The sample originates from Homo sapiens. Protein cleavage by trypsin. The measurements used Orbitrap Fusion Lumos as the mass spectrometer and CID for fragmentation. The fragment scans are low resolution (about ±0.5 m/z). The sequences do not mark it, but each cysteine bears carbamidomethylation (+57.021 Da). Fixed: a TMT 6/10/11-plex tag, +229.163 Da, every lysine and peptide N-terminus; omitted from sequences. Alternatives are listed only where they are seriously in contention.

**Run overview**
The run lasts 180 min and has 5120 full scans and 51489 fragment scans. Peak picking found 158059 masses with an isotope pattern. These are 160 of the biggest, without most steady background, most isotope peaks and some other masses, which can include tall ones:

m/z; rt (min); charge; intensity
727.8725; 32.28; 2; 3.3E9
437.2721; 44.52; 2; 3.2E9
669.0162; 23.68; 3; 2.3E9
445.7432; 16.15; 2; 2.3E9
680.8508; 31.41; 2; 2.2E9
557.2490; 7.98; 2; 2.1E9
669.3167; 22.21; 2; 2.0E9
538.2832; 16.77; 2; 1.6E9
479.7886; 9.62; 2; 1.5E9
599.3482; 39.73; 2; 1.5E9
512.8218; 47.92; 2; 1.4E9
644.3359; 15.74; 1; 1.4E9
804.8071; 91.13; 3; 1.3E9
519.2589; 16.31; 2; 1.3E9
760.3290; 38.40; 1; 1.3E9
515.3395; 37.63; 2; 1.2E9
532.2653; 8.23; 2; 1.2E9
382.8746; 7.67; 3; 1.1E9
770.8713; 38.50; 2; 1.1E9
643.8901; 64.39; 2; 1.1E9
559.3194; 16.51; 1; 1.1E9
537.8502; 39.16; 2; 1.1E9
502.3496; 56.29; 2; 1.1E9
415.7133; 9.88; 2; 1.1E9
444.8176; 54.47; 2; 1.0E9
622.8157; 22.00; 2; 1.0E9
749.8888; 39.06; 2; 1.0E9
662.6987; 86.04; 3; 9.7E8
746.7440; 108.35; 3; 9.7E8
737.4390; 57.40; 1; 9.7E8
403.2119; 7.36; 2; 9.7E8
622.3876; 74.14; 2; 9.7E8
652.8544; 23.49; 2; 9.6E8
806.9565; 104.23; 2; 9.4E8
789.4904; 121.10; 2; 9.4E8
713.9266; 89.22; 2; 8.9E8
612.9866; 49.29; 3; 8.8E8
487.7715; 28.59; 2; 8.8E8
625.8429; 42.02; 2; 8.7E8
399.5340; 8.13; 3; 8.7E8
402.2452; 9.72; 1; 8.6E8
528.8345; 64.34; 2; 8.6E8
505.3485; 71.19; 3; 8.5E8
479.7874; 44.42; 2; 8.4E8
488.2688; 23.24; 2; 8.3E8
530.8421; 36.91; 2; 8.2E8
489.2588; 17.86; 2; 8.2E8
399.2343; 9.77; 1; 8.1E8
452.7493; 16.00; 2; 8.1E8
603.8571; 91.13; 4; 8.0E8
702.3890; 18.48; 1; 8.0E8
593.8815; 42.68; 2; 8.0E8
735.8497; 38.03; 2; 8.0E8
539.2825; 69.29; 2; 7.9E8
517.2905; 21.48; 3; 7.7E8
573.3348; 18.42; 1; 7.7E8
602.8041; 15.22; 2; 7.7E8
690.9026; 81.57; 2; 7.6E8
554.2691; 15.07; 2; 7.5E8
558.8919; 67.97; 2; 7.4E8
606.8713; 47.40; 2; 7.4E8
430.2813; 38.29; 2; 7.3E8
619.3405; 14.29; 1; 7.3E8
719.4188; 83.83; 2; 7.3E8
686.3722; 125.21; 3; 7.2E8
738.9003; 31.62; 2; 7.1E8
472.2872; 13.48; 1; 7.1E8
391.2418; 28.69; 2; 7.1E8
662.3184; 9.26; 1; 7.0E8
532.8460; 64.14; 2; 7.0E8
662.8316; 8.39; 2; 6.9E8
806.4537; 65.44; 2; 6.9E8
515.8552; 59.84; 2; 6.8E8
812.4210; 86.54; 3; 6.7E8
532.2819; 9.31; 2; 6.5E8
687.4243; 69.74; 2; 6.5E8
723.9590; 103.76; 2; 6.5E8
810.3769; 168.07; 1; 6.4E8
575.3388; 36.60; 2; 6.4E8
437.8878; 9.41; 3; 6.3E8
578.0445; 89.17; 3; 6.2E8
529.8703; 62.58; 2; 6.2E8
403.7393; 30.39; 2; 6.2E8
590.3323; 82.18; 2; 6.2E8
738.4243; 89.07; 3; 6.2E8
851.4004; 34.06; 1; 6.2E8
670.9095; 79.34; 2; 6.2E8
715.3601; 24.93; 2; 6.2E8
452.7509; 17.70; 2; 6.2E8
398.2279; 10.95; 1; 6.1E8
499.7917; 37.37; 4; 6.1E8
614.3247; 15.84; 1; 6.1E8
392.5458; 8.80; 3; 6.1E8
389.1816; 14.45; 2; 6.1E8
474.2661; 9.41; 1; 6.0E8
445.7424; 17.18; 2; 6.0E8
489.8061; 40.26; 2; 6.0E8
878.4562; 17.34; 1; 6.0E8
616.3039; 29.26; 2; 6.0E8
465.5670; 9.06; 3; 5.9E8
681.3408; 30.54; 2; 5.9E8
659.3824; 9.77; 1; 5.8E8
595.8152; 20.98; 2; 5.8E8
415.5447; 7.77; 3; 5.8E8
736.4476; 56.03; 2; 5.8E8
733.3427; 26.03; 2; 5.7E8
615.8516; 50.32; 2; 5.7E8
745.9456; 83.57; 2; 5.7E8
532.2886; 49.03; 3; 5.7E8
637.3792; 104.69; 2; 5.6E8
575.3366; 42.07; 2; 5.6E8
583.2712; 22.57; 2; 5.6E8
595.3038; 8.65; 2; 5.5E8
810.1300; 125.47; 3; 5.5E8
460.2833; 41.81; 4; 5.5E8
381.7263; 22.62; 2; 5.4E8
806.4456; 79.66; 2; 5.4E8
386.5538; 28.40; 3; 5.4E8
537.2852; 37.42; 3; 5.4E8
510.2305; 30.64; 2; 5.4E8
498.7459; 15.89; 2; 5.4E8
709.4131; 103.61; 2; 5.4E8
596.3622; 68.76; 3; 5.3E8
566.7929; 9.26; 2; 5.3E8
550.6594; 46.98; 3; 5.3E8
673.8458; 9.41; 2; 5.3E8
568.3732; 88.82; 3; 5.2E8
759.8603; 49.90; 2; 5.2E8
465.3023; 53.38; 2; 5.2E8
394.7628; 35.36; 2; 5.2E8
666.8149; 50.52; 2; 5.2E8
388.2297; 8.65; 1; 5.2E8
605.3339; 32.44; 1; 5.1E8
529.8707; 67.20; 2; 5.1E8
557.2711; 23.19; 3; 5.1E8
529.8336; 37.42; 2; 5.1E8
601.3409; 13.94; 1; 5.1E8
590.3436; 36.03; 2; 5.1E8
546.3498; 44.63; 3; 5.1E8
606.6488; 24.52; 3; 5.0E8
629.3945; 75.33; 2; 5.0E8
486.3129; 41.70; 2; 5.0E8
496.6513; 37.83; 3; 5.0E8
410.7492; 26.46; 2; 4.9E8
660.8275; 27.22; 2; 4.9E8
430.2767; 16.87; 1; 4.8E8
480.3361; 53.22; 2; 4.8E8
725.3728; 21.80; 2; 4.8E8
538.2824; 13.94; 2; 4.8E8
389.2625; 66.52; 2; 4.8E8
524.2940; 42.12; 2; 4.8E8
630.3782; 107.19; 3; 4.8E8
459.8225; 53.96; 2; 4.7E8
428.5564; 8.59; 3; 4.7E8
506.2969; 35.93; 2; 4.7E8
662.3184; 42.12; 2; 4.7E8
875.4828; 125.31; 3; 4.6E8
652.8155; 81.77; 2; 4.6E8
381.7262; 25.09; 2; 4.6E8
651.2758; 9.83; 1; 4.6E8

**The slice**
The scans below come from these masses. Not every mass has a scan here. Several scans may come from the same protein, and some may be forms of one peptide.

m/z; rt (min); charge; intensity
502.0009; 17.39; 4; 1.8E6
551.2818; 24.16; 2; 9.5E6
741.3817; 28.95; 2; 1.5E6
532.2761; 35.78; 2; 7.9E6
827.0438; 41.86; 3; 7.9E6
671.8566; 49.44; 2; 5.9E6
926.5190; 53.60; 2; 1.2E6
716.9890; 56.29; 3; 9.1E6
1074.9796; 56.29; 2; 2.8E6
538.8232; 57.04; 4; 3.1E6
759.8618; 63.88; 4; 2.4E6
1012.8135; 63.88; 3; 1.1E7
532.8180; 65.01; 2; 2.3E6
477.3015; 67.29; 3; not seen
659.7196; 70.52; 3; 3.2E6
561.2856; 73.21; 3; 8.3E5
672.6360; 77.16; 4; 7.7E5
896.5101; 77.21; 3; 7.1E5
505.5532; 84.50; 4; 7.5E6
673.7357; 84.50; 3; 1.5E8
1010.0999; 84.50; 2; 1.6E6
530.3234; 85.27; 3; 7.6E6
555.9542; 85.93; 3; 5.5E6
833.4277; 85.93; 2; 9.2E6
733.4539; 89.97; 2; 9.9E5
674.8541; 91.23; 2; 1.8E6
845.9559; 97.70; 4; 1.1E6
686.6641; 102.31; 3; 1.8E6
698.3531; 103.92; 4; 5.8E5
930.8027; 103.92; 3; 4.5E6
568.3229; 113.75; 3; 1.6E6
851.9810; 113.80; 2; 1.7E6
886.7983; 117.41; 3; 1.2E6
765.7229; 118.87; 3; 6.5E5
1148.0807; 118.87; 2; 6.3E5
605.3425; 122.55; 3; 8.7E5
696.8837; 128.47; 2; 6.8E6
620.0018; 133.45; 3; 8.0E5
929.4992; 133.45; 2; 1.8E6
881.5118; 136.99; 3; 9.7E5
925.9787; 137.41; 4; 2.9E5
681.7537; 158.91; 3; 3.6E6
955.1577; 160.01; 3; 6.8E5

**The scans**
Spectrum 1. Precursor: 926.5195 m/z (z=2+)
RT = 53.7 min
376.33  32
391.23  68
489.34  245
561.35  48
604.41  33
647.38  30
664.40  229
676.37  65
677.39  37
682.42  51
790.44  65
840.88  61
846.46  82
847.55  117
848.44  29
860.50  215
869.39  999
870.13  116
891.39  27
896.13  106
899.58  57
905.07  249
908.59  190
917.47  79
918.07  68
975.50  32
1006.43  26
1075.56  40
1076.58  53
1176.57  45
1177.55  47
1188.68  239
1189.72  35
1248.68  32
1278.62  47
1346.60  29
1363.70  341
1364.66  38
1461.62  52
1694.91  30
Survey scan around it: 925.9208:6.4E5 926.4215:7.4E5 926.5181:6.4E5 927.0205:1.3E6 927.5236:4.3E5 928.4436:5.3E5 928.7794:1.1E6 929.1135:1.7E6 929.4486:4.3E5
Peak annotations: 376.33: y1, 489.34: y2, 604.41: y3, 1188.68: y9, 664.40: b3, 1248.68: b9, 1363.70: b10, 682.42: b10^2, 899.58: y6-NH3, 647.38: b3-NH3, 790.44: b5-H2O, 1346.60: b10-NH3, 908.59: a6, 917.47: p-H2O^2, 1189.72: y9 isotope, 1364.66: b10 isotope
Best match: RYDGSQQALDLK
ID confidence: highly likely
Protein: Nuclear RNA export factor 1 (NXF1, Q9UBU9)

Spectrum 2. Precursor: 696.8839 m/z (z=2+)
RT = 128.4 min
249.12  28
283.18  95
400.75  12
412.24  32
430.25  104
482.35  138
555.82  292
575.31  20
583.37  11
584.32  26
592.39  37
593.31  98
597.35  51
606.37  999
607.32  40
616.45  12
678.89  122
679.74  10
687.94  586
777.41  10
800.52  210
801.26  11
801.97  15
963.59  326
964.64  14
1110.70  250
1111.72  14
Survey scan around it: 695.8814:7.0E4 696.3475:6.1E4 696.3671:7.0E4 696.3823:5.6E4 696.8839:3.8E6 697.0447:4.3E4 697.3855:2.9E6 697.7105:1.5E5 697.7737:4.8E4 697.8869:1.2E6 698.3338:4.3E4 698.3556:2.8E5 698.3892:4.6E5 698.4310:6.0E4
Peak annotations: 283.18: y2, 430.25: y3, 593.31: y4, 616.45: b4, 800.52: b6, 963.59: b7, 1110.70: b8, 412.24: y3-H2O, 575.31: y4-H2O, 687.94: p-H2O^2, 964.64: b7 isotope, 1111.72: b8 isotope
Best match: LATTALYFTY
ID confidence: highly likely
Protein: Heme oxygenase 2 (HMOX2, P30519)

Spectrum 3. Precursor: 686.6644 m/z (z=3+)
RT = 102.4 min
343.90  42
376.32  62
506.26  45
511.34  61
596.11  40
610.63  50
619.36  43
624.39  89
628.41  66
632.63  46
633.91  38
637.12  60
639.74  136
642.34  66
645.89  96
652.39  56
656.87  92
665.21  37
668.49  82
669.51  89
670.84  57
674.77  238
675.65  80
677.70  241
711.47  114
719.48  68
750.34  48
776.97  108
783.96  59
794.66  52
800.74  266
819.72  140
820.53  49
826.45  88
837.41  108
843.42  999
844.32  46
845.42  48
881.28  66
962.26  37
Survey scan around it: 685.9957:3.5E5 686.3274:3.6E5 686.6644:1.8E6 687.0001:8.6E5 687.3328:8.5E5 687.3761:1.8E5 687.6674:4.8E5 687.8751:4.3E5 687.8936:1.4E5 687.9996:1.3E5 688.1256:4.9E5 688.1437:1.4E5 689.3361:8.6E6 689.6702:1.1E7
Peak annotations: 750.34: y6, 711.47: b11^2, 776.97: b12^2, 619.36: y5-H2O, 645.89: b10-H2O^2
Best match: GSCPFQTATELMETTR
ID confidence: about even
Protein: ATP-dependent DNA helicase Q5 (RECQL5, O94762), if the peptide is right

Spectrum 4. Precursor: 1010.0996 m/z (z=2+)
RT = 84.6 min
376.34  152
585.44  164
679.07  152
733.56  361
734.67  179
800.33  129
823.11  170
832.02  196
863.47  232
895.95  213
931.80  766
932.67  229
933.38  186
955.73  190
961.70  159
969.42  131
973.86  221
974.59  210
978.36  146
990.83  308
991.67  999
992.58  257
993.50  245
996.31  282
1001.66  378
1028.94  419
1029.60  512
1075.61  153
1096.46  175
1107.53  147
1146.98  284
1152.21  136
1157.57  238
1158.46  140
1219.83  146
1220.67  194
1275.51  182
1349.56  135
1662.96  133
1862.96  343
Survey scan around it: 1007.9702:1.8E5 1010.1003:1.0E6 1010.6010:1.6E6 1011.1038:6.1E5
Peak annotations: 376.34: y1, 733.56: y2, 991.67: y4, 1219.83: y6, 800.33: b5, 1157.57: b8, 974.59: y4-NH3, 734.67: y2 isotope, 992.58: y4 isotope, 1158.46: b8 isotope
Best match: QLLSELDEEKK
ID confidence: almost certain
Protein: SH3 domain-containing kinase-binding protein 1 (SH3KBP1, Q96B97)

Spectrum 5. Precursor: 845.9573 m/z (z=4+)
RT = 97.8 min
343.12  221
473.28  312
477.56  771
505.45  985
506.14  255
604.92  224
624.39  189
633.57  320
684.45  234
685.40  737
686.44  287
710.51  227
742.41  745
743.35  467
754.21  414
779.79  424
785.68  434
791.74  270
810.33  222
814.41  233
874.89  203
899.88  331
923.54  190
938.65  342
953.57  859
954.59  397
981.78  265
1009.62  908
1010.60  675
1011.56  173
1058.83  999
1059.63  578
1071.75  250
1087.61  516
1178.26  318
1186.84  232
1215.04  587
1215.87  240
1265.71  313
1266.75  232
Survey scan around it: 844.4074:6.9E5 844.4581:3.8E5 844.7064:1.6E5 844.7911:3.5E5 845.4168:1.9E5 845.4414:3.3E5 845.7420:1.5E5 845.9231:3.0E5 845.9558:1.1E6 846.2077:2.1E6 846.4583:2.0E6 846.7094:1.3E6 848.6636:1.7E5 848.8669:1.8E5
Peak annotations: 473.28: y2, 685.40: y4, 742.41: y5, 1009.62: y8, 505.45: y8^2, 981.78: y18^2, 1058.83: y20^2, 1215.04: y24^2, 684.45: b6, 953.57: b9, 604.92: b12^2, 1265.71: b13, 710.51: b15^2, 1071.75: b23^2, 1186.84: b25^2, 785.68: b17-H2O^2, 343.12: y4^2 or b6^2, 686.44: y4 isotope, 743.35: y5 isotope, 954.59: b9 isotope, 1010.60: y8 isotope, 1266.75: b13 isotope
Best match: AGVLGGPATPASGPGPASAEPAVTEPGLGPDPK
ID confidence: highly likely
Protein: DNA methyltransferase 1-associated protein 1 (DMAP1, Q9NPF5)

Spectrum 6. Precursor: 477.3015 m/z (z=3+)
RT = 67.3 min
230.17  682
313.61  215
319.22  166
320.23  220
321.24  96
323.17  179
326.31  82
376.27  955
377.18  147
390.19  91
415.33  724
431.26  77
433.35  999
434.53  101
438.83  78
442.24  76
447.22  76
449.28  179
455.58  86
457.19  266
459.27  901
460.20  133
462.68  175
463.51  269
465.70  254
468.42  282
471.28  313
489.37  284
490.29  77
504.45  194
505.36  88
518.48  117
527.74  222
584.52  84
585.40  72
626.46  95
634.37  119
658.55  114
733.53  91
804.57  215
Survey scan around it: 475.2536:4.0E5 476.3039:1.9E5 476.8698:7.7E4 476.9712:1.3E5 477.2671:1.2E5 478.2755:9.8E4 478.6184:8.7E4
Peak annotations: 376.27: y1, 489.37: y2, 626.46: y3, 455.58: y6^2, 634.37: b3, 733.53: b4, 804.57: b5, 527.74: b7^2, 377.18: y1 isotope, 490.29: y2 isotope
Best match: YQLVAHIK
ID confidence: almost certain
Protein: Zinc finger homeobox protein 3 (ZFHX3, Q15911) (or a close relative)

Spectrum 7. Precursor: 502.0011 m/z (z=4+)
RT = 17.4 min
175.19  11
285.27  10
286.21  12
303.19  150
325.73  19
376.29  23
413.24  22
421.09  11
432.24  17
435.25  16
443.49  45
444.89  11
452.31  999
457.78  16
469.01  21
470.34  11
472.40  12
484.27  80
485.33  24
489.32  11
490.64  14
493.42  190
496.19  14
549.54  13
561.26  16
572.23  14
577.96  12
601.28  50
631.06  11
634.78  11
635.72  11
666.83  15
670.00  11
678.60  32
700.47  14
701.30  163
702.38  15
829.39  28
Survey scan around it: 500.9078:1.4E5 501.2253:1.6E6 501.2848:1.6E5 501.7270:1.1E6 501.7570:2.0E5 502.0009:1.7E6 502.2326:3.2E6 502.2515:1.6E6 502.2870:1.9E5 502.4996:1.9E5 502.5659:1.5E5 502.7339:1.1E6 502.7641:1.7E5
Peak annotations: -
Best match: unidentified

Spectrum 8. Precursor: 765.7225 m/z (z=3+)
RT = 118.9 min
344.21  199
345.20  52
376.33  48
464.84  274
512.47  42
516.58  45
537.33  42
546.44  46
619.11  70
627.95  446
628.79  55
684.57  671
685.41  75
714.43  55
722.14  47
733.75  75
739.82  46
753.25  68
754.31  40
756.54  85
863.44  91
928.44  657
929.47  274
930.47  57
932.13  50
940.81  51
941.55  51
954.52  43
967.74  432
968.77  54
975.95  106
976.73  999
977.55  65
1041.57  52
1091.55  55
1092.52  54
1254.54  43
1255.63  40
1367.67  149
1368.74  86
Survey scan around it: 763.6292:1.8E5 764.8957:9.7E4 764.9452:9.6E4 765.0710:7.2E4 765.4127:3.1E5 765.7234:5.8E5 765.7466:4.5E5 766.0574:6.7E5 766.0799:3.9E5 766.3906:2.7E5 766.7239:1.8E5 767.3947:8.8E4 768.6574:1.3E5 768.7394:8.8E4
Peak annotations: 928.44: y8, 464.84: y8^2, 1041.57: y9, 863.44: b6, 1091.55: b8, 1254.54: b9, 627.95: b9^2, 1367.67: b10, 684.57: b10^2, 967.74: b15^2, 344.21: y3-NH3 or b4-H2O^2, 929.47: y8 isotope, 1255.63: b9 isotope, 1368.74: b10 isotope
Best match: TTLCGTLDYLPPEMIEGR
ID confidence: highly likely
Protein: Aurora kinase A (AURKA, O14965)

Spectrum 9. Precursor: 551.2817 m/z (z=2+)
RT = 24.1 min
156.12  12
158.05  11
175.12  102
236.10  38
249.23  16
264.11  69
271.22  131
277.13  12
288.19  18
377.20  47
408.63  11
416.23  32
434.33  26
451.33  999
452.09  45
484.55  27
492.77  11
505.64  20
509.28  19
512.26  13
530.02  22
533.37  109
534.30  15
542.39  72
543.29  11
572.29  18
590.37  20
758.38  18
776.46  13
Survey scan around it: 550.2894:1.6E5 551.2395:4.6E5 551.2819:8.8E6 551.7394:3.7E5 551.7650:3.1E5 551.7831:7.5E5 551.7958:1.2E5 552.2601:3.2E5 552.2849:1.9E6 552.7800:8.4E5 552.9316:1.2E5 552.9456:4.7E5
Peak annotations: -
Best match: no confident match

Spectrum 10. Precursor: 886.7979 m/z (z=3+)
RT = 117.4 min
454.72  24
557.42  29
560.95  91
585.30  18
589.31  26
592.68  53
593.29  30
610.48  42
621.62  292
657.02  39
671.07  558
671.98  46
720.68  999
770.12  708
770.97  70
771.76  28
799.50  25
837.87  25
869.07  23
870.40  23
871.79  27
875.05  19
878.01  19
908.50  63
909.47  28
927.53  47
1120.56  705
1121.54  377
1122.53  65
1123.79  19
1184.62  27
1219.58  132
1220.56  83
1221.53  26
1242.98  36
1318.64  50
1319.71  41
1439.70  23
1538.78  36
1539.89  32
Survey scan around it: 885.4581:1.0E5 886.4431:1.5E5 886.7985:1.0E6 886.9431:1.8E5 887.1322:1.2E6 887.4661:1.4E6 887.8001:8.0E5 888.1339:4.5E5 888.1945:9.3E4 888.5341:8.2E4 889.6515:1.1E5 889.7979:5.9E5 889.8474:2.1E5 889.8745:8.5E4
Peak annotations: 908.50: y8, 454.72: y8^2, 1120.56: y10, 560.95: y10^2, 1219.58: y11, 610.48: y11^2, 1318.64: y12, 837.87: y16^2, 589.31: b3, 799.50: b5, 927.53: b6, 1184.62: b9, 621.62: b10^2, 671.07: b11^2, 1439.70: b12, 720.68: b12^2, 1538.78: b13, 770.12: b13^2, 1121.54: y10 isotope, 1220.56: y11 isotope, 1319.71: y12 isotope, 1539.89: b13 isotope
Best match: MVEPIQGEAGVVVPDPGYLM[+15.9949]GVR
ID confidence: more likely than not
Other possibilities: MVEPIQGEAGVVVPDP[+15.9949]GYLMGVR (less likely)
The doubt is over which residue is modified.
Protein: Ornithine aminotransferase, mitochondrial (OAT, P04181)

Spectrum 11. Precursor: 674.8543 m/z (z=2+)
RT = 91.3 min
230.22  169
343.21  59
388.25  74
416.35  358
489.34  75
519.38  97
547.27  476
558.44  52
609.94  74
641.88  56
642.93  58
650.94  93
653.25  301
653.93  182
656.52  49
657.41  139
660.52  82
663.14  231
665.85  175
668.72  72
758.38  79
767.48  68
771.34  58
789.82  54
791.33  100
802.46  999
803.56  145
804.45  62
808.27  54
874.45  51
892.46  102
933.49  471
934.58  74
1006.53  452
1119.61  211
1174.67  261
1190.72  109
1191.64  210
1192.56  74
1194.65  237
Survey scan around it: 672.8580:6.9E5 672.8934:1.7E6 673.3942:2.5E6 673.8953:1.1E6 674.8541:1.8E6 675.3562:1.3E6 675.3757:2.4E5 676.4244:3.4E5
Peak annotations: 343.21: y3, 558.44: y5, 802.46: y7, 933.49: y8, 416.35: b1, 547.27: b2, 791.33: b4, 892.46: b5, 1006.53: b6, 1174.67: b8, 874.45: b5-H2O, 388.25: a1, 519.38: a2, 665.85: p-H2O^2, 803.56: y7 isotope, 934.58: y8 isotope
Best match: WMPFTNPAR
ID confidence: almost certain
Protein: DNA methyltransferase 1-associated protein 1 (DMAP1, Q9NPF5)

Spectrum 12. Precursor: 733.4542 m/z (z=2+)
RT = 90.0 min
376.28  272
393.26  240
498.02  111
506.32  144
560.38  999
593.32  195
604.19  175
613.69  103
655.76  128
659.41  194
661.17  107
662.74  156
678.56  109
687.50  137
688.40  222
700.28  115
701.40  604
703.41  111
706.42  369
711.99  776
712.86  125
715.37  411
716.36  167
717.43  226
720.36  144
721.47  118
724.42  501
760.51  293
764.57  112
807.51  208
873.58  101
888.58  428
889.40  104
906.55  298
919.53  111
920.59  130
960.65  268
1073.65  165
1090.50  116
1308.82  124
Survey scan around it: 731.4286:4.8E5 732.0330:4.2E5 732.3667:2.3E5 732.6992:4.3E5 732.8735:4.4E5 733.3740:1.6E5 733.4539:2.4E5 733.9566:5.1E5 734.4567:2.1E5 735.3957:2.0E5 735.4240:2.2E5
Peak annotations: 376.28: y1, 560.38: y3, 659.41: y4, 760.51: y5, 873.58: y6, 960.65: y7, 1073.65: y8, 393.26: b1, 506.32: b2, 593.32: b3, 706.42: b4, 807.51: b5, 906.55: b6, 1090.50: b8, 688.40: b4-H2O, 888.58: b6-H2O, 724.42: p-H2O^2, 889.40: b6-H2O isotope
Best match: YISITVPSK
ID confidence: almost certain
Protein: Adenosine 3'-phospho 5'-phosphosulfate transporter 2 (SLC35B3, Q9H1N7)

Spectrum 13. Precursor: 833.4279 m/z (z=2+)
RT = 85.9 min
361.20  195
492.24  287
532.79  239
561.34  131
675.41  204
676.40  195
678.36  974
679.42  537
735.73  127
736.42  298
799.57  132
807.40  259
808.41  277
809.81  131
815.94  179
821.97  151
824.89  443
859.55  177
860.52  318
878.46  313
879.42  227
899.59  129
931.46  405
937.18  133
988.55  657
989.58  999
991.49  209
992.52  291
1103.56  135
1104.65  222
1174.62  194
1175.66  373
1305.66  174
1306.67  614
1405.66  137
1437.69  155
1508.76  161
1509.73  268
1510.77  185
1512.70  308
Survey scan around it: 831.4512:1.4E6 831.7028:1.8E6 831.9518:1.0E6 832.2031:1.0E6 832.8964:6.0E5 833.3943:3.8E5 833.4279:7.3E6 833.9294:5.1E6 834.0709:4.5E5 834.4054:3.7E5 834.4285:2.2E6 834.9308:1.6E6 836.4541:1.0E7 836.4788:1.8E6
Peak annotations: 675.41: y7, 859.55: y9, 988.55: y10, 1103.56: y11, 1174.62: y12, 492.24: b2, 678.36: b4, 807.40: b5, 878.46: b6, 991.49: b7, 860.52: b6-H2O, 361.20: y3 or b1, 1305.66: y13 or b11, 824.89: p-H2O^2, 679.42: b4 isotope, 879.42: b6 isotope
Best match: MMADEALGSGLVSR
ID confidence: almost certain
Protein: Delta(3,5)-Delta(2,4)-dienoyl-CoA isomerase, mitochondrial (ECH1, Q13011)

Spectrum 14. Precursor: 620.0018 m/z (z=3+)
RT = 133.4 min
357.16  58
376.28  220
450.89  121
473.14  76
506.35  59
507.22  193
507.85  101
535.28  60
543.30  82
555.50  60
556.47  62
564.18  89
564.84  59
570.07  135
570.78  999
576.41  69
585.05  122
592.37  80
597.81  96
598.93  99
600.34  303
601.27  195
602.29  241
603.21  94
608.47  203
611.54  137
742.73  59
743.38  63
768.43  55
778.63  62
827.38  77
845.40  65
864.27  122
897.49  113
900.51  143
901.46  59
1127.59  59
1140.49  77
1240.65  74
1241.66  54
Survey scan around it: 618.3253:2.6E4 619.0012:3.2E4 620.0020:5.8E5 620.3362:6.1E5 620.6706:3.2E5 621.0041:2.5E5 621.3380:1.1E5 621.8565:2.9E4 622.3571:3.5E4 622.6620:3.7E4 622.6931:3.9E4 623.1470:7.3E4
Peak annotations: 845.40: y8, 543.30: b3, 900.51: b6, 450.89: b6^2, 507.22: b7^2, 1127.59: b8, 564.18: b8^2, 1240.65: b9, 778.63: b12^2, 864.27: b14^2, 600.34: y6-H2O, 768.43: b5-NH3, 555.50: b8-H2O^2, 901.46: b6 isotope, 1241.66: b9 isotope
Best match: EALNQDINIPFANGI
ID confidence: highly likely
Protein: Volume-regulated anion channel subunit LRRC8D (LRRC8D, Q7L1W4)

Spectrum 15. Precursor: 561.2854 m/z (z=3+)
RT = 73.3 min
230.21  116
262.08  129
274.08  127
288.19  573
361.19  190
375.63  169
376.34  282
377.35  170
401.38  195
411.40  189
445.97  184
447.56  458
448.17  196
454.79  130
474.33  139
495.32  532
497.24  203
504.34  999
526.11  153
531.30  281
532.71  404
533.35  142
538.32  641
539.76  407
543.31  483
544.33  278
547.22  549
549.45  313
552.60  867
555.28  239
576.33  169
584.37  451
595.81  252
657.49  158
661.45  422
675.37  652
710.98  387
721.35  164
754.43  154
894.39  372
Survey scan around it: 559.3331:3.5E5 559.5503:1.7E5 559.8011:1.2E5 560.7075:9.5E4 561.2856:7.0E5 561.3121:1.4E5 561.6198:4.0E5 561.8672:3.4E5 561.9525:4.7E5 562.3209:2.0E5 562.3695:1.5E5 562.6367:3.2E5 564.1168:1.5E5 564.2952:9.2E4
Peak annotations: 262.08: y2, 361.19: y3, 474.33: y4, 531.30: y5, 675.37: y7, 552.60: y11^2, 894.39: b6, 504.34: b7^2, 532.71: b8^2, 576.33: b9^2, 661.45: b11^2, 710.98: b12^2, 754.43: b13^2, 595.81: b10-H2O^2, 555.28: p-H2O^3
Best match: M[+15.9949]MADEALGSGLVSR
ID confidence: highly likely
Other possibilities: MM[+15.9949]ADEALGSGLVSR (less likely)
The doubt is over which residue is modified.
Protein: Delta(3,5)-Delta(2,4)-dienoyl-CoA isomerase, mitochondrial (ECH1, Q13011)

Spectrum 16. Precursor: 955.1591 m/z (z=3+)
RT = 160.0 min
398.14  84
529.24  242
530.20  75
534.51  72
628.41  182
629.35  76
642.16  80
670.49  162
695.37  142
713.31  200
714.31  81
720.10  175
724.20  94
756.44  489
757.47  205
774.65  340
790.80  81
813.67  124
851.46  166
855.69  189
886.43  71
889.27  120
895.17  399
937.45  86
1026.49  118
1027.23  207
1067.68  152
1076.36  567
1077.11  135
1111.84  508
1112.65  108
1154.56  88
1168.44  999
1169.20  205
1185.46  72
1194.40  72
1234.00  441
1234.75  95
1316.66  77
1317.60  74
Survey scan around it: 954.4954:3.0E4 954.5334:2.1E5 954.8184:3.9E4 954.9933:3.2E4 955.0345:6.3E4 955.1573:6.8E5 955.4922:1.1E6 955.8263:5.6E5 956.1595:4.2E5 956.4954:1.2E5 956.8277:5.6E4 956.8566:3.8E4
Peak annotations: 398.14: y3, 529.24: y4, 713.31: y6, 1026.49: y9, 1154.56: y10, 628.41: b4, 756.44: b5, 1067.68: b8, 534.51: b8^2, 670.49: b11^2, 720.10: b12^2, 855.69: b15^2, 1076.36: b19^2, 1111.84: b20^2, 1168.44: b21^2, 1234.00: b22^2, 695.37: y6-H2O, 642.16: y5 or b10^2, 530.20: y4 isotope, 629.35: b4 isotope, 714.31: y6 isotope, 757.47: b5 isotope
Best match: DALVQPLTSQGVDGVQDVVALMDTY
ID confidence: highly likely
Protein: Replication factor C subunit 1 (RFC1, P35251)

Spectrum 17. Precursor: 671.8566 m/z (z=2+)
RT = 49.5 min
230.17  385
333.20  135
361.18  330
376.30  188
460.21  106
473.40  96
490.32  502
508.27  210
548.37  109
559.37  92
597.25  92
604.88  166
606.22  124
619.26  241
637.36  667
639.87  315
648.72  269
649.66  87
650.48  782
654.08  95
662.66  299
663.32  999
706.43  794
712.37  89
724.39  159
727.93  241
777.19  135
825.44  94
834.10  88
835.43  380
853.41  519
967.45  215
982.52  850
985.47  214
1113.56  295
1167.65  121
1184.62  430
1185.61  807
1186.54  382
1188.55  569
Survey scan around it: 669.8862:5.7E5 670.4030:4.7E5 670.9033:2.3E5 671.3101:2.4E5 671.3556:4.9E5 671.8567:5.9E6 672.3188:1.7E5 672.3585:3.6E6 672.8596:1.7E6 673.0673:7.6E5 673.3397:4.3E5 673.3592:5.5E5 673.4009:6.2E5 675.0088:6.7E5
Peak annotations: 376.30: y1, 490.32: y2, 706.43: y4, 835.43: y5, 982.52: y6, 361.18: b1, 508.27: b2, 637.36: b3, 724.39: b4, 853.41: b5, 967.45: b6, 473.40: y2-NH3, 333.20: a1, 825.44: a5, 619.26: b3-H2O or y3, 663.32: p-H2O^2
Best match: MFESENK
ID confidence: almost certain
Protein: tRNA (guanosine(18)-2'-O)-methyltransferase TARBP1 (TARBP1, Q13395)

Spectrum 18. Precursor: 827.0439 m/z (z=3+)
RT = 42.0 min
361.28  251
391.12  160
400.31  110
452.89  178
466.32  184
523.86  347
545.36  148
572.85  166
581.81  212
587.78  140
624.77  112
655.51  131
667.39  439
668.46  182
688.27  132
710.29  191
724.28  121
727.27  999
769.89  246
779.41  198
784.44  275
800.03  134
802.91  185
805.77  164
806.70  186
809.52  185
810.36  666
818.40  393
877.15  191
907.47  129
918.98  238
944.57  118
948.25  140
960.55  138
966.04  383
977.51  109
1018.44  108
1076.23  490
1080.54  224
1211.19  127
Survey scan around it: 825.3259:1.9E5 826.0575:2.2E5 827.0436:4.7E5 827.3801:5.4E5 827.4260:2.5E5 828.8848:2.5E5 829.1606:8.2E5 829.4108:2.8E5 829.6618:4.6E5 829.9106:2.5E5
Peak annotations: 960.55: y18^2, 466.32: b6^2, 523.86: b7^2, 667.39: b10^2, 918.98: b15^2, 1076.23: b18^2, 655.51: b4-H2O, 784.44: b5-H2O, 1018.44: b17^2 or a7
Best match: SSRLEEDDGDVAMSDAQDGPR
ID confidence: about even
Protein: Nuclear RNA export factor 1 (NXF1, Q9UBU9), if the peptide is right

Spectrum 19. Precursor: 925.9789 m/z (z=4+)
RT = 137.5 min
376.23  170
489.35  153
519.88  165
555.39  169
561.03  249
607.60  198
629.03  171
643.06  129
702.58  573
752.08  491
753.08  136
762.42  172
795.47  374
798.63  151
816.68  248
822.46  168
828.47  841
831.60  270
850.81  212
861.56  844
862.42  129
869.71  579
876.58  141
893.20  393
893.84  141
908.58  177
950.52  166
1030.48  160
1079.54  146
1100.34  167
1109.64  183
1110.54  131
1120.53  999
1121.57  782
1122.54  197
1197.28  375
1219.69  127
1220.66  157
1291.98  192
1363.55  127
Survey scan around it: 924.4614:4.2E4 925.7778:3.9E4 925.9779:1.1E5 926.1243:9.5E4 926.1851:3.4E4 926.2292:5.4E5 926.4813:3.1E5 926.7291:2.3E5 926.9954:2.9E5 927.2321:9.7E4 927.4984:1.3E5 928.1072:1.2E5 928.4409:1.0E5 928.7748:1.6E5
Peak annotations: 908.58: y8, 1120.53: y10, 561.03: y10^2, 1219.69: y11, 1100.34: y21^2, 519.88: b8^2, 1109.64: b9, 555.39: b9^2, 629.03: b10^2, 702.58: b11^2, 752.08: b12^2, 816.68: b13^2, 950.52: b7-NH3, 1110.54: b9 isotope, 1121.57: y10 isotope
Best match: ALQDPNVAAFM[+15.9949]VEPIQGEAGVVVPDPGYLM[+15.9949]GVR
ID confidence: about even
Protein: Ornithine aminotransferase, mitochondrial (OAT, P04181), if the peptide is right

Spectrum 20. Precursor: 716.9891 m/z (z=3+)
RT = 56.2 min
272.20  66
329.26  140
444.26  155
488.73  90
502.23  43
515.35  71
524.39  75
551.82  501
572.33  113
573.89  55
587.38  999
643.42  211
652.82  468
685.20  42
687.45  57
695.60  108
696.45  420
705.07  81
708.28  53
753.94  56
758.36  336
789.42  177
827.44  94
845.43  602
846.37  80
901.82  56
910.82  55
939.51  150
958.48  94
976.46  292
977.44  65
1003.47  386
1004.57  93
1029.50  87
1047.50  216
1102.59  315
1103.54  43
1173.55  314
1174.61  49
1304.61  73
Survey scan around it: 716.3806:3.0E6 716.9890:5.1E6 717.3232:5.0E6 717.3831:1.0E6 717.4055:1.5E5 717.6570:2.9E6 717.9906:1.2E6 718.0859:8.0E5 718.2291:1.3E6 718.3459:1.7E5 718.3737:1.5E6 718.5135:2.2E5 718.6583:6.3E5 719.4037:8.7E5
Peak annotations: 272.20: y2, 329.26: y3, 444.26: y4, 572.33: y5, 643.42: y6, 758.36: y7, 845.43: y8, 976.46: y9, 488.73: y9^2, 1047.50: y10, 524.39: y10^2, 573.89: y11^2, 1003.47: b7, 502.23: b7^2, 1102.59: b8, 551.82: b8^2, 1173.55: b9, 587.38: b9^2, 1304.61: b10, 652.82: b10^2, 696.45: b11^2, 753.94: b12^2, 789.42: b13^2, 910.82: b15^2, 939.51: b16^2, 827.44: y8-H2O, 958.48: y9-H2O, 1029.50: y10-H2O, 515.35: y10-H2O^2, 708.28: y14-H2O^2, 687.45: b11-H2O^2, 846.37: y8 isotope, 977.44: y9 isotope, 1004.57: b7 isotope, 1103.54: b8 isotope, 1174.61: b9 isotope
Best match: LEEDDGDVAMSDAQDGPR
ID confidence: almost certain
Protein: Nuclear RNA export factor 1 (NXF1, Q9UBU9)

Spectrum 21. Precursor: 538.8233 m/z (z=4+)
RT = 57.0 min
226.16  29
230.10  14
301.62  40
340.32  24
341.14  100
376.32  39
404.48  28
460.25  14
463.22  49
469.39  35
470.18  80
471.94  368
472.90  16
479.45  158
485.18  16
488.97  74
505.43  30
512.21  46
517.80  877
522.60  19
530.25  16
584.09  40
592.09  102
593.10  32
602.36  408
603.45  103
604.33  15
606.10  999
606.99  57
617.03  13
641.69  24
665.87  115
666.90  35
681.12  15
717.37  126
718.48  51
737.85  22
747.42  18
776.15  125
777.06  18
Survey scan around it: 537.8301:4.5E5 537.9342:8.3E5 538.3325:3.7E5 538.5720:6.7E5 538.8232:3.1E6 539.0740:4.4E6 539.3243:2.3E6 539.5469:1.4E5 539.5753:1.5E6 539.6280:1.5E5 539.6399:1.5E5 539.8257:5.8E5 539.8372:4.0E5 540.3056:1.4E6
Peak annotations: 376.32: y1, 505.43: y2, 602.36: y3, 717.37: y4, 471.94: y6^2, 488.97: b4^2, 606.10: b6^2, 479.45: b8^3, 776.15: b9^2, 517.80: b9^3, 603.45: y3 isotope
Best match: LIYKPHPQDPEK
ID confidence: almost certain
Protein: PRELI domain containing protein 3B (PRELID3B, Q9Y3B1)

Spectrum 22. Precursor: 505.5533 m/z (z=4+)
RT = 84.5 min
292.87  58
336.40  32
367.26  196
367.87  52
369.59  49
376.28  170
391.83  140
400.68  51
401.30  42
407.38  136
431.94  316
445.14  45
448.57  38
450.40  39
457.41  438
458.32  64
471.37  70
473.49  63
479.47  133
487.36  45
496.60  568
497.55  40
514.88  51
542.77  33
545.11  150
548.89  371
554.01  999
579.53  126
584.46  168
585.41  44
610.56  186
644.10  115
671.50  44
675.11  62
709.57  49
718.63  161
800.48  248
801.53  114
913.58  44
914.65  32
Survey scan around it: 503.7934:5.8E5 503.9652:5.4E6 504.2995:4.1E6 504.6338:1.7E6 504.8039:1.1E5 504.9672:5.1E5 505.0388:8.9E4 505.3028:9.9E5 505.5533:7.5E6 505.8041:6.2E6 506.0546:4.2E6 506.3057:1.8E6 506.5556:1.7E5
Peak annotations: 376.28: y1, 367.26: y2^2, 431.94: y3^2, 496.60: y4^2, 554.01: y5^2, 610.56: y6^2, 407.38: y6^3, 675.11: y7^2, 718.63: y8^2, 479.47: y8^3, 471.37: b2, 584.46: b3, 671.50: b4, 800.48: b5, 400.68: b5^2, 913.58: b6, 457.41: b6^2, 514.88: b7^2, 579.53: b8^2, 644.10: b9^2, 545.11: y5-H2O^2, 391.83: b5-H2O^2, 585.41: b3 isotope, 801.53: b5 isotope, 914.65: b6 isotope
Best match: QLLSELDEEKK
ID confidence: almost certain
Protein: SH3 domain-containing kinase-binding protein 1 (SH3KBP1, Q96B97)

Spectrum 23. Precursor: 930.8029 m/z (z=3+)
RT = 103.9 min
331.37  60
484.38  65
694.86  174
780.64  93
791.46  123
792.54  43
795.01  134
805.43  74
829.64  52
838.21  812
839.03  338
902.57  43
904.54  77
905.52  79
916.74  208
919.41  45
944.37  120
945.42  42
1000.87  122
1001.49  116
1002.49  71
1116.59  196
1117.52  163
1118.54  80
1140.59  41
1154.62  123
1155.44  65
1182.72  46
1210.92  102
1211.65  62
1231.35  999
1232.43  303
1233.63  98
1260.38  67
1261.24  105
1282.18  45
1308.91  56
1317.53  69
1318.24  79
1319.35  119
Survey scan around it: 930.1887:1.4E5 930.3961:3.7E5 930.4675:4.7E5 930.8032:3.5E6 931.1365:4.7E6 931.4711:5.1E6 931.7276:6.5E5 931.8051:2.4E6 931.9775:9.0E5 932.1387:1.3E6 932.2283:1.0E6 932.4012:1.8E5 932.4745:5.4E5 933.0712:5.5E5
Peak annotations: 484.38: y4, 694.86: y11^2, 838.21: y14^2, 944.37: y16^2, 331.37: b1, 791.46: b5, 904.54: b6, 1001.49: b7, 1116.59: b8, 780.64: b12^2, 1210.92: b19^2, 1260.38: b20^2, 1308.91: b21^2, 792.54: b5 isotope, 1002.49: b7 isotope
Best match: TPSFELPDASERPPTYCELVPR
ID confidence: almost certain
Protein: SH2 domain-containing protein 3A (SH2D3A, Q9BRG2)

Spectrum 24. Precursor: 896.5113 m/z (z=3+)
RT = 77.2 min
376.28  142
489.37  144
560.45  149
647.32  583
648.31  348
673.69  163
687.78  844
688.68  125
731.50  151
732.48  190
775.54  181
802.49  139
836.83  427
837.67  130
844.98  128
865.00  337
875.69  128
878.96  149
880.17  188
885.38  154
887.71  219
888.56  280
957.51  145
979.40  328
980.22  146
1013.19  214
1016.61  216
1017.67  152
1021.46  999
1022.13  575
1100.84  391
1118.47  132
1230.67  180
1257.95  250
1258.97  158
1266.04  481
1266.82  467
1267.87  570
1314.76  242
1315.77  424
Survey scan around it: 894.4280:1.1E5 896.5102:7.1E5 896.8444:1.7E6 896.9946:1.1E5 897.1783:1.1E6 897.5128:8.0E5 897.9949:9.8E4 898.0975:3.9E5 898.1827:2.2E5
Peak annotations: 376.28: y1, 489.37: y2, 731.50: y4, 887.71: y6, 1314.76: y10, 957.51: y13^2, 1021.46: y15^2, 647.32: b4, 775.54: b6, 888.56: b7, 687.78: b9^2, 979.40: b15^2, 836.83: y11^2 or b12^2, 1016.61: y7 or b8
Best match: SNTDGALQKPSNEGVIEIK
ID confidence: almost certain
Protein: DNA-binding protein RFX7 (RFX7, Q2KHR2)

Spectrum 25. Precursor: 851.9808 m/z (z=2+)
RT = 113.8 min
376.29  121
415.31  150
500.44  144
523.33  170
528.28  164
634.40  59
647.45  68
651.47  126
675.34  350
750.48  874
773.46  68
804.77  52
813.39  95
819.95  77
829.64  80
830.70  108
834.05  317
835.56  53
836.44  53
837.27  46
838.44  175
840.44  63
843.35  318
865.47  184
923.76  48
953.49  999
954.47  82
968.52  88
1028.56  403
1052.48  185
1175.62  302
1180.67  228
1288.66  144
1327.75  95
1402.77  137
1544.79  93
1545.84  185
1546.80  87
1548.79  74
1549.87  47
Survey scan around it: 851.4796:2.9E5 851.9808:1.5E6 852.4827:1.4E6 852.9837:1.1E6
Peak annotations: 376.29: y1, 523.33: y2, 651.47: y3, 750.48: y4, 865.47: y5, 1028.56: y6, 1175.62: y7, 1288.66: y8, 1402.77: y9, 415.31: b2, 528.28: b3, 675.34: b4, 838.44: b5, 953.49: b6, 1052.48: b7, 1180.67: b8, 1327.75: b9, 634.40: y3-NH3, 500.44: a3, 647.45: a4, 843.35: p-H2O^2, 954.47: b6 isotope
Best match: ANLFYDVQFK
ID confidence: almost certain
Protein: ATP-dependent DNA helicase Q5 (RECQL5, O94762)

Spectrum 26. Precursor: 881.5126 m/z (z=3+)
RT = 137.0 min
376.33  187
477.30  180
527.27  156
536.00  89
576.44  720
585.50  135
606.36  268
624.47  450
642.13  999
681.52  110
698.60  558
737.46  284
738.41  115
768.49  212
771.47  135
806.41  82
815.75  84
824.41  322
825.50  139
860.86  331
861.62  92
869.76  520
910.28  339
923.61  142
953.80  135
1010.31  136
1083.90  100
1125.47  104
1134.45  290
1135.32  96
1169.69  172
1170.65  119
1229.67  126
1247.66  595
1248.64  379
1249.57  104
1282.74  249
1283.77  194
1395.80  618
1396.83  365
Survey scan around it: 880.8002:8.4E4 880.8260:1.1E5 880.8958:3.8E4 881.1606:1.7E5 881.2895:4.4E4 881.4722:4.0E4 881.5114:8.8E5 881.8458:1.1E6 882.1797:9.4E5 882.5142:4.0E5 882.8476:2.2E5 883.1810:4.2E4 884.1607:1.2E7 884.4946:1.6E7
Peak annotations: 376.33: y1, 477.30: y2, 606.36: y3, 824.41: y5, 923.61: y6, 1247.66: y10, 624.47: y10^2, 768.49: b5, 536.00: b8^2, 1169.69: b9, 585.50: b9^2, 1282.74: b10, 642.13: b10^2, 1395.80: b11, 698.60: b11^2, 860.86: b15^2, 910.28: b16^2, 953.80: b17^2, 1083.90: b19^2, 1134.45: b20^2, 806.41: y5-H2O, 1229.67: y10-H2O, 1010.31: b18-H2O^2, 737.46: y4 or y12^2, 825.50: y5 isotope, 1170.65: b9 isotope, 1248.64: y10 isotope, 1283.77: b10 isotope, 1396.83: b11 isotope
Best match: LNPTLSQSVILPGGLVSMETK
ID confidence: almost certain
Protein: Transcription factor 20 (TCF20, Q9UGU0)

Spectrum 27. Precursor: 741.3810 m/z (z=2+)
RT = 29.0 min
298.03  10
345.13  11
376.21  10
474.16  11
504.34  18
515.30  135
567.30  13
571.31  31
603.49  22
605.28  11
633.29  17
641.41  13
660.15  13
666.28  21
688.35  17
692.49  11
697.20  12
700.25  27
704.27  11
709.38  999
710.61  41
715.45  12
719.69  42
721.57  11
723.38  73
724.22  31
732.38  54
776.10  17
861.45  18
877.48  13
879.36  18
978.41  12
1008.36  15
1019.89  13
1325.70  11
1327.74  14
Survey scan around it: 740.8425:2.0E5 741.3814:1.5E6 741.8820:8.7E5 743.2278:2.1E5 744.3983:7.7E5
Peak annotations: 376.21: y1, 504.34: y2, 603.49: y3, 879.36: b5, 978.41: b6
Best match: DEM[+15.9949]EEVQK
ID confidence: highly likely
Protein: Mitochondrial ribonuclease P catalytic subunit (PRORP, O15091)

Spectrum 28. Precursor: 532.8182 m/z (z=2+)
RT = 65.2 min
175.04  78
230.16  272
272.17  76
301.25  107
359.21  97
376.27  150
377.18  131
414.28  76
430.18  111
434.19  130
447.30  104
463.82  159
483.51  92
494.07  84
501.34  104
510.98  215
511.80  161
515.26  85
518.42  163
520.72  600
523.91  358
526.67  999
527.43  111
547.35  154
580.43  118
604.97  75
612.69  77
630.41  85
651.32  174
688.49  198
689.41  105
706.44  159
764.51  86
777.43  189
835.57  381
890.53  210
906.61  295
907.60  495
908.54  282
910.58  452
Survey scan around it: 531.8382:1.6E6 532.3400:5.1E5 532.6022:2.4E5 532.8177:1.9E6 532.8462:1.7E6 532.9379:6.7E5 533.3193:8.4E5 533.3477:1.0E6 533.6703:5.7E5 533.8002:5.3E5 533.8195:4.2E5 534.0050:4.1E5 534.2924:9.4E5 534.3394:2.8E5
Peak annotations: 175.04: y1, 359.21: y3, 651.32: y5, 764.51: y6, 301.25: b1, 414.28: b2, 706.44: b4, 777.43: b5, 890.53: b6, 688.49: b4-H2O, 523.91: p-H2O^2, 689.41: b4-H2O isotope
Best match: ALYEAIR
ID confidence: highly likely
Protein: Glucoside xylosyltransferase 2 (GXYLT2, A0PJZ3)

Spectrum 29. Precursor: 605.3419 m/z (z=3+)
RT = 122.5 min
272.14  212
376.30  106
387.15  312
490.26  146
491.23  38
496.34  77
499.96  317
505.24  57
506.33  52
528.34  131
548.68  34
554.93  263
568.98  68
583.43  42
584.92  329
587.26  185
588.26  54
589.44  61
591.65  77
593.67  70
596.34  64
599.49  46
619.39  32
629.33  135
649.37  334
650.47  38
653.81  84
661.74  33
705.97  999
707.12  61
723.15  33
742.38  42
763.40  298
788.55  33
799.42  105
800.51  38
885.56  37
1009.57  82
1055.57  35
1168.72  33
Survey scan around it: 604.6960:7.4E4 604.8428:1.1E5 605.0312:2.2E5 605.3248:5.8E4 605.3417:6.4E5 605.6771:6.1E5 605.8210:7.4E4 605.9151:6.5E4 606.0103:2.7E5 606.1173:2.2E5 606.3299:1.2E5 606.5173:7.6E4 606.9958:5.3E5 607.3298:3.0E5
Peak annotations: 376.30: y1, 490.26: y2, 619.39: y3, 1009.57: b7, 554.93: b8^2, 788.55: y5-NH3, 496.34: b7-H2O^2, 589.44: b9-H2O^2, 653.81: b10-H2O^2, 599.49: p-H2O^3, 491.23: y2 isotope
Best match: FGVFLSEVSENK
ID confidence: highly likely
Protein: Volume-regulated anion channel subunit LRRC8D (LRRC8D, Q7L1W4)

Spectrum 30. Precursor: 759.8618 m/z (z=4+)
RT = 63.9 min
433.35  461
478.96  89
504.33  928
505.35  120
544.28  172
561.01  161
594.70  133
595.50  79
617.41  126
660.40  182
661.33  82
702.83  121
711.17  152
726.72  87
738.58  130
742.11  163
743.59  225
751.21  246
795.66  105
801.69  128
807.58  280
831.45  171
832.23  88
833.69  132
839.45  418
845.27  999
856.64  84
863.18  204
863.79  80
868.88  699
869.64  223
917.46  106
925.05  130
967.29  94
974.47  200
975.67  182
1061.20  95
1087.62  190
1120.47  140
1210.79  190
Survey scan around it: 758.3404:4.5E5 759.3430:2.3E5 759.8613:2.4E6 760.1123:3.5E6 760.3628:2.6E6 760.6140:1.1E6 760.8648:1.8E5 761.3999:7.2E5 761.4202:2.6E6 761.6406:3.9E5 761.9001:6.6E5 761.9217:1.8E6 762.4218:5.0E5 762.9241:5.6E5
Peak annotations: 433.35: y2, 504.33: y3, 617.41: y4, 925.05: y15^2, 660.40: b4, 917.46: b7, 974.47: b8, 1087.62: b9, 831.45: b14^2, 1210.79: b21^2, 505.35: y3 isotope, 661.33: b4 isotope
Best match: EGDEVGTGITDDNEDENSANQIAGK
ID confidence: highly likely
Protein: Integrator complex subunit 14 (INTS14, Q96SY0)

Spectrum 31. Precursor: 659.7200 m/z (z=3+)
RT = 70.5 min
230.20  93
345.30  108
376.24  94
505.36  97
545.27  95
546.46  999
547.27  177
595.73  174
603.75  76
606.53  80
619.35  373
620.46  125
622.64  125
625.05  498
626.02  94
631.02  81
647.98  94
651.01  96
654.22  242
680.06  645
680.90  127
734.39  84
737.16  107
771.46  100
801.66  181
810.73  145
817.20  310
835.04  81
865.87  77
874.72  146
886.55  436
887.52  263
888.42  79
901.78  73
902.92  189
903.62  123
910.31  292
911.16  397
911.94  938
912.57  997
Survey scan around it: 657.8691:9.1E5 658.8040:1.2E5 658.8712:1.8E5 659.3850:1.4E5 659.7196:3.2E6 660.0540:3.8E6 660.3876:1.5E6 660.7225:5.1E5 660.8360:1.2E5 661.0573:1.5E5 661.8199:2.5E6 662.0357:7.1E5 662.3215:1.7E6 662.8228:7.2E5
Peak annotations: 376.24: y1, 505.36: y2, 619.35: y3, 734.39: y4, 546.46: y5^2, 603.75: y6^2, 817.20: y10^2, 345.30: b1, 545.27: b3, 771.46: b5, 886.55: b6, 622.64: b7^2, 680.06: b8^2, 737.16: b9^2, 801.66: b10^2, 620.46: y3 isotope, 887.52: b6 isotope
Best match: DSLLLDKDNEK
ID confidence: almost certain
Protein: Interleukin-1 receptor type 2 (IL1R2, P27930)

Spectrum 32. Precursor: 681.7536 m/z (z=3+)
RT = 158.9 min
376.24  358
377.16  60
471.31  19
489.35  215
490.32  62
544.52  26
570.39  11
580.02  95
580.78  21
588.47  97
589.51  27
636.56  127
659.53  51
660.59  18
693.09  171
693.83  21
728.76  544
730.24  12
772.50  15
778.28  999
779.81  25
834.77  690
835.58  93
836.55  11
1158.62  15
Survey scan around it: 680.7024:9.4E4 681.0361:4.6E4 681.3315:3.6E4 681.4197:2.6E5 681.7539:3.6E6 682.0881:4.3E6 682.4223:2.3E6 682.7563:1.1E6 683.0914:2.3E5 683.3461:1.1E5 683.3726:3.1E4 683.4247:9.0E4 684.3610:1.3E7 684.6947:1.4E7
Peak annotations: 376.24: y1, 489.35: y2, 588.47: y3, 659.53: y4, 772.50: y5, 1158.62: b9, 580.02: b9^2, 636.56: b10^2, 693.09: b11^2, 728.76: b12^2, 778.28: b13^2, 834.77: b14^2, 471.31: y2-H2O, 570.39: y3-H2O, 377.16: y1 isotope, 490.32: y2 isotope, 589.51: y3 isotope, 660.59: y4 isotope
Best match: LTQTDELGALLAVLK
ID confidence: highly likely
Protein: HEAT repeat-containing protein 6 (HEATR6, Q6AI08)

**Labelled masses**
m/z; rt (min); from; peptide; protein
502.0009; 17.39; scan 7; unlabelled; -
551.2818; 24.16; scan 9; unlabelled; -
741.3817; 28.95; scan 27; DEM[+15.9949]EEVQK; PRORP
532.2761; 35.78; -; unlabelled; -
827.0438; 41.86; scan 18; SSRLEEDDGDVAMSDAQDGPR (uncertain); NXF1, if the peptide is right
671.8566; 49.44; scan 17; MFESENK; TARBP1
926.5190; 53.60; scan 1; RYDGSQQALDLK; NXF1
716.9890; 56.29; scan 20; LEEDDGDVAMSDAQDGPR; NXF1
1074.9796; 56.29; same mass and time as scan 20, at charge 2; LEEDDGDVAMSDAQDGPR; NXF1
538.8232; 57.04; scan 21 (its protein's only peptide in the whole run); LIYKPHPQDPEK; PRELID3B (rests on one peptide)
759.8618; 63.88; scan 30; EGDEVGTGITDDNEDENSANQIAGK; INTS14
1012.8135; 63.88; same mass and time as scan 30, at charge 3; EGDEVGTGITDDNEDENSANQIAGK; INTS14
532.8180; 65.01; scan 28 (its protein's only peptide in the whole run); ALYEAIR; GXYLT2 (rests on one peptide)
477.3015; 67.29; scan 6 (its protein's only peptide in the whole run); YQLVAHIK; ZFHX3 (or a close relative) (rests on one peptide)
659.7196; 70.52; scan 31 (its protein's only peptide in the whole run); DSLLLDKDNEK; IL1R2 (rests on one peptide)
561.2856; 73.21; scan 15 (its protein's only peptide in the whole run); M[+15.9949]MADEALGSGLVSR (site uncertain); ECH1 (rests on one peptide)
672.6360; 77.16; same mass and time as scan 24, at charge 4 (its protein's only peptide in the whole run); SNTDGALQKPSNEGVIEIK; RFX7 (rests on one peptide)
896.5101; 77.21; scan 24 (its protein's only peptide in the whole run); SNTDGALQKPSNEGVIEIK; RFX7 (rests on one peptide)
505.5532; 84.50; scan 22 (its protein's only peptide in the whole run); QLLSELDEEKK; SH3KBP1 (rests on one peptide)
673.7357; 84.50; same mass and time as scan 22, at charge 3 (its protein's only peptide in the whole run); QLLSELDEEKK; SH3KBP1 (rests on one peptide)
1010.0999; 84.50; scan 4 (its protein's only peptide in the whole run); QLLSELDEEKK; SH3KBP1 (rests on one peptide)
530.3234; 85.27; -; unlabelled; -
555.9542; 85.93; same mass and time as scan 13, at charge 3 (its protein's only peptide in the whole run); MMADEALGSGLVSR; ECH1 (rests on one peptide)
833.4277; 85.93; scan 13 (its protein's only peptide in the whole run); MMADEALGSGLVSR; ECH1 (rests on one peptide)
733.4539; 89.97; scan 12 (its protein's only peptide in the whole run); YISITVPSK; SLC35B3 (rests on one peptide)
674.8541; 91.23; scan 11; WMPFTNPAR; DMAP1
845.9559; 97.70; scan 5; AGVLGGPATPASGPGPASAEPAVTEPGLGPDPK; DMAP1
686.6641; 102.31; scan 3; GSCPFQTATELMETTR (uncertain); RECQL5, if the peptide is right
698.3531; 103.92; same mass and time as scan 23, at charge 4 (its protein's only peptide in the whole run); TPSFELPDASERPPTYCELVPR; SH2D3A (rests on one peptide)
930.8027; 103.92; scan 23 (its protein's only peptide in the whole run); TPSFELPDASERPPTYCELVPR; SH2D3A (rests on one peptide)
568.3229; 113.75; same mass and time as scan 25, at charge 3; ANLFYDVQFK; RECQL5
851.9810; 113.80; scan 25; ANLFYDVQFK; RECQL5
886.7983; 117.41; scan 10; MVEPIQGEAGVVVPDPGYLM[+15.9949]GVR (site uncertain); OAT
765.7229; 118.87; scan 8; TTLCGTLDYLPPEMIEGR; AURKA
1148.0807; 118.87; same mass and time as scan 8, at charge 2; TTLCGTLDYLPPEMIEGR; AURKA
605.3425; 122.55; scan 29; FGVFLSEVSENK; LRRC8D
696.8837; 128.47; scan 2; LATTALYFTY; HMOX2
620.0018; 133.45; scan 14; EALNQDINIPFANGI; LRRC8D
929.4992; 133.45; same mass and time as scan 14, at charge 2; EALNQDINIPFANGI; LRRC8D
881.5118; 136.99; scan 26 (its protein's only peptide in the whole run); LNPTLSQSVILPGGLVSMETK; TCF20 (rests on one peptide)
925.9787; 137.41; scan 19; ALQDPNVAAFM[+15.9949]VEPIQGEAGVVVPDPGYLM[+15.9949]GVR (uncertain); OAT, if the peptide is right
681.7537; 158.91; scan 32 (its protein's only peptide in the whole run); LTQTDELGALLAVLK; HEATR6 (rests on one peptide)
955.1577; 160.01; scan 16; DALVQPLTSQGVDGVQDVVALMDTY; RFC1

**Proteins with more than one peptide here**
- Scans 1 and 20: 2 peptides of Nuclear RNA export factor 1 (NXF1, Q9UBU9). These scans cover residues 52-69 and 219-230 of its 619 residues. Scan 18 may belong here too.
- Scans 5 and 11: 2 peptides of DNA methyltransferase 1-associated protein 1 (DMAP1, Q9NPF5). These scans cover residues 97-105 and 401-433 of its 467 residues.
- Scans 14 and 29: 2 peptides of Volume-regulated anion channel subunit LRRC8D (LRRC8D, Q7L1W4). These scans cover residues 434-445 and 844-858 of its 858 residues.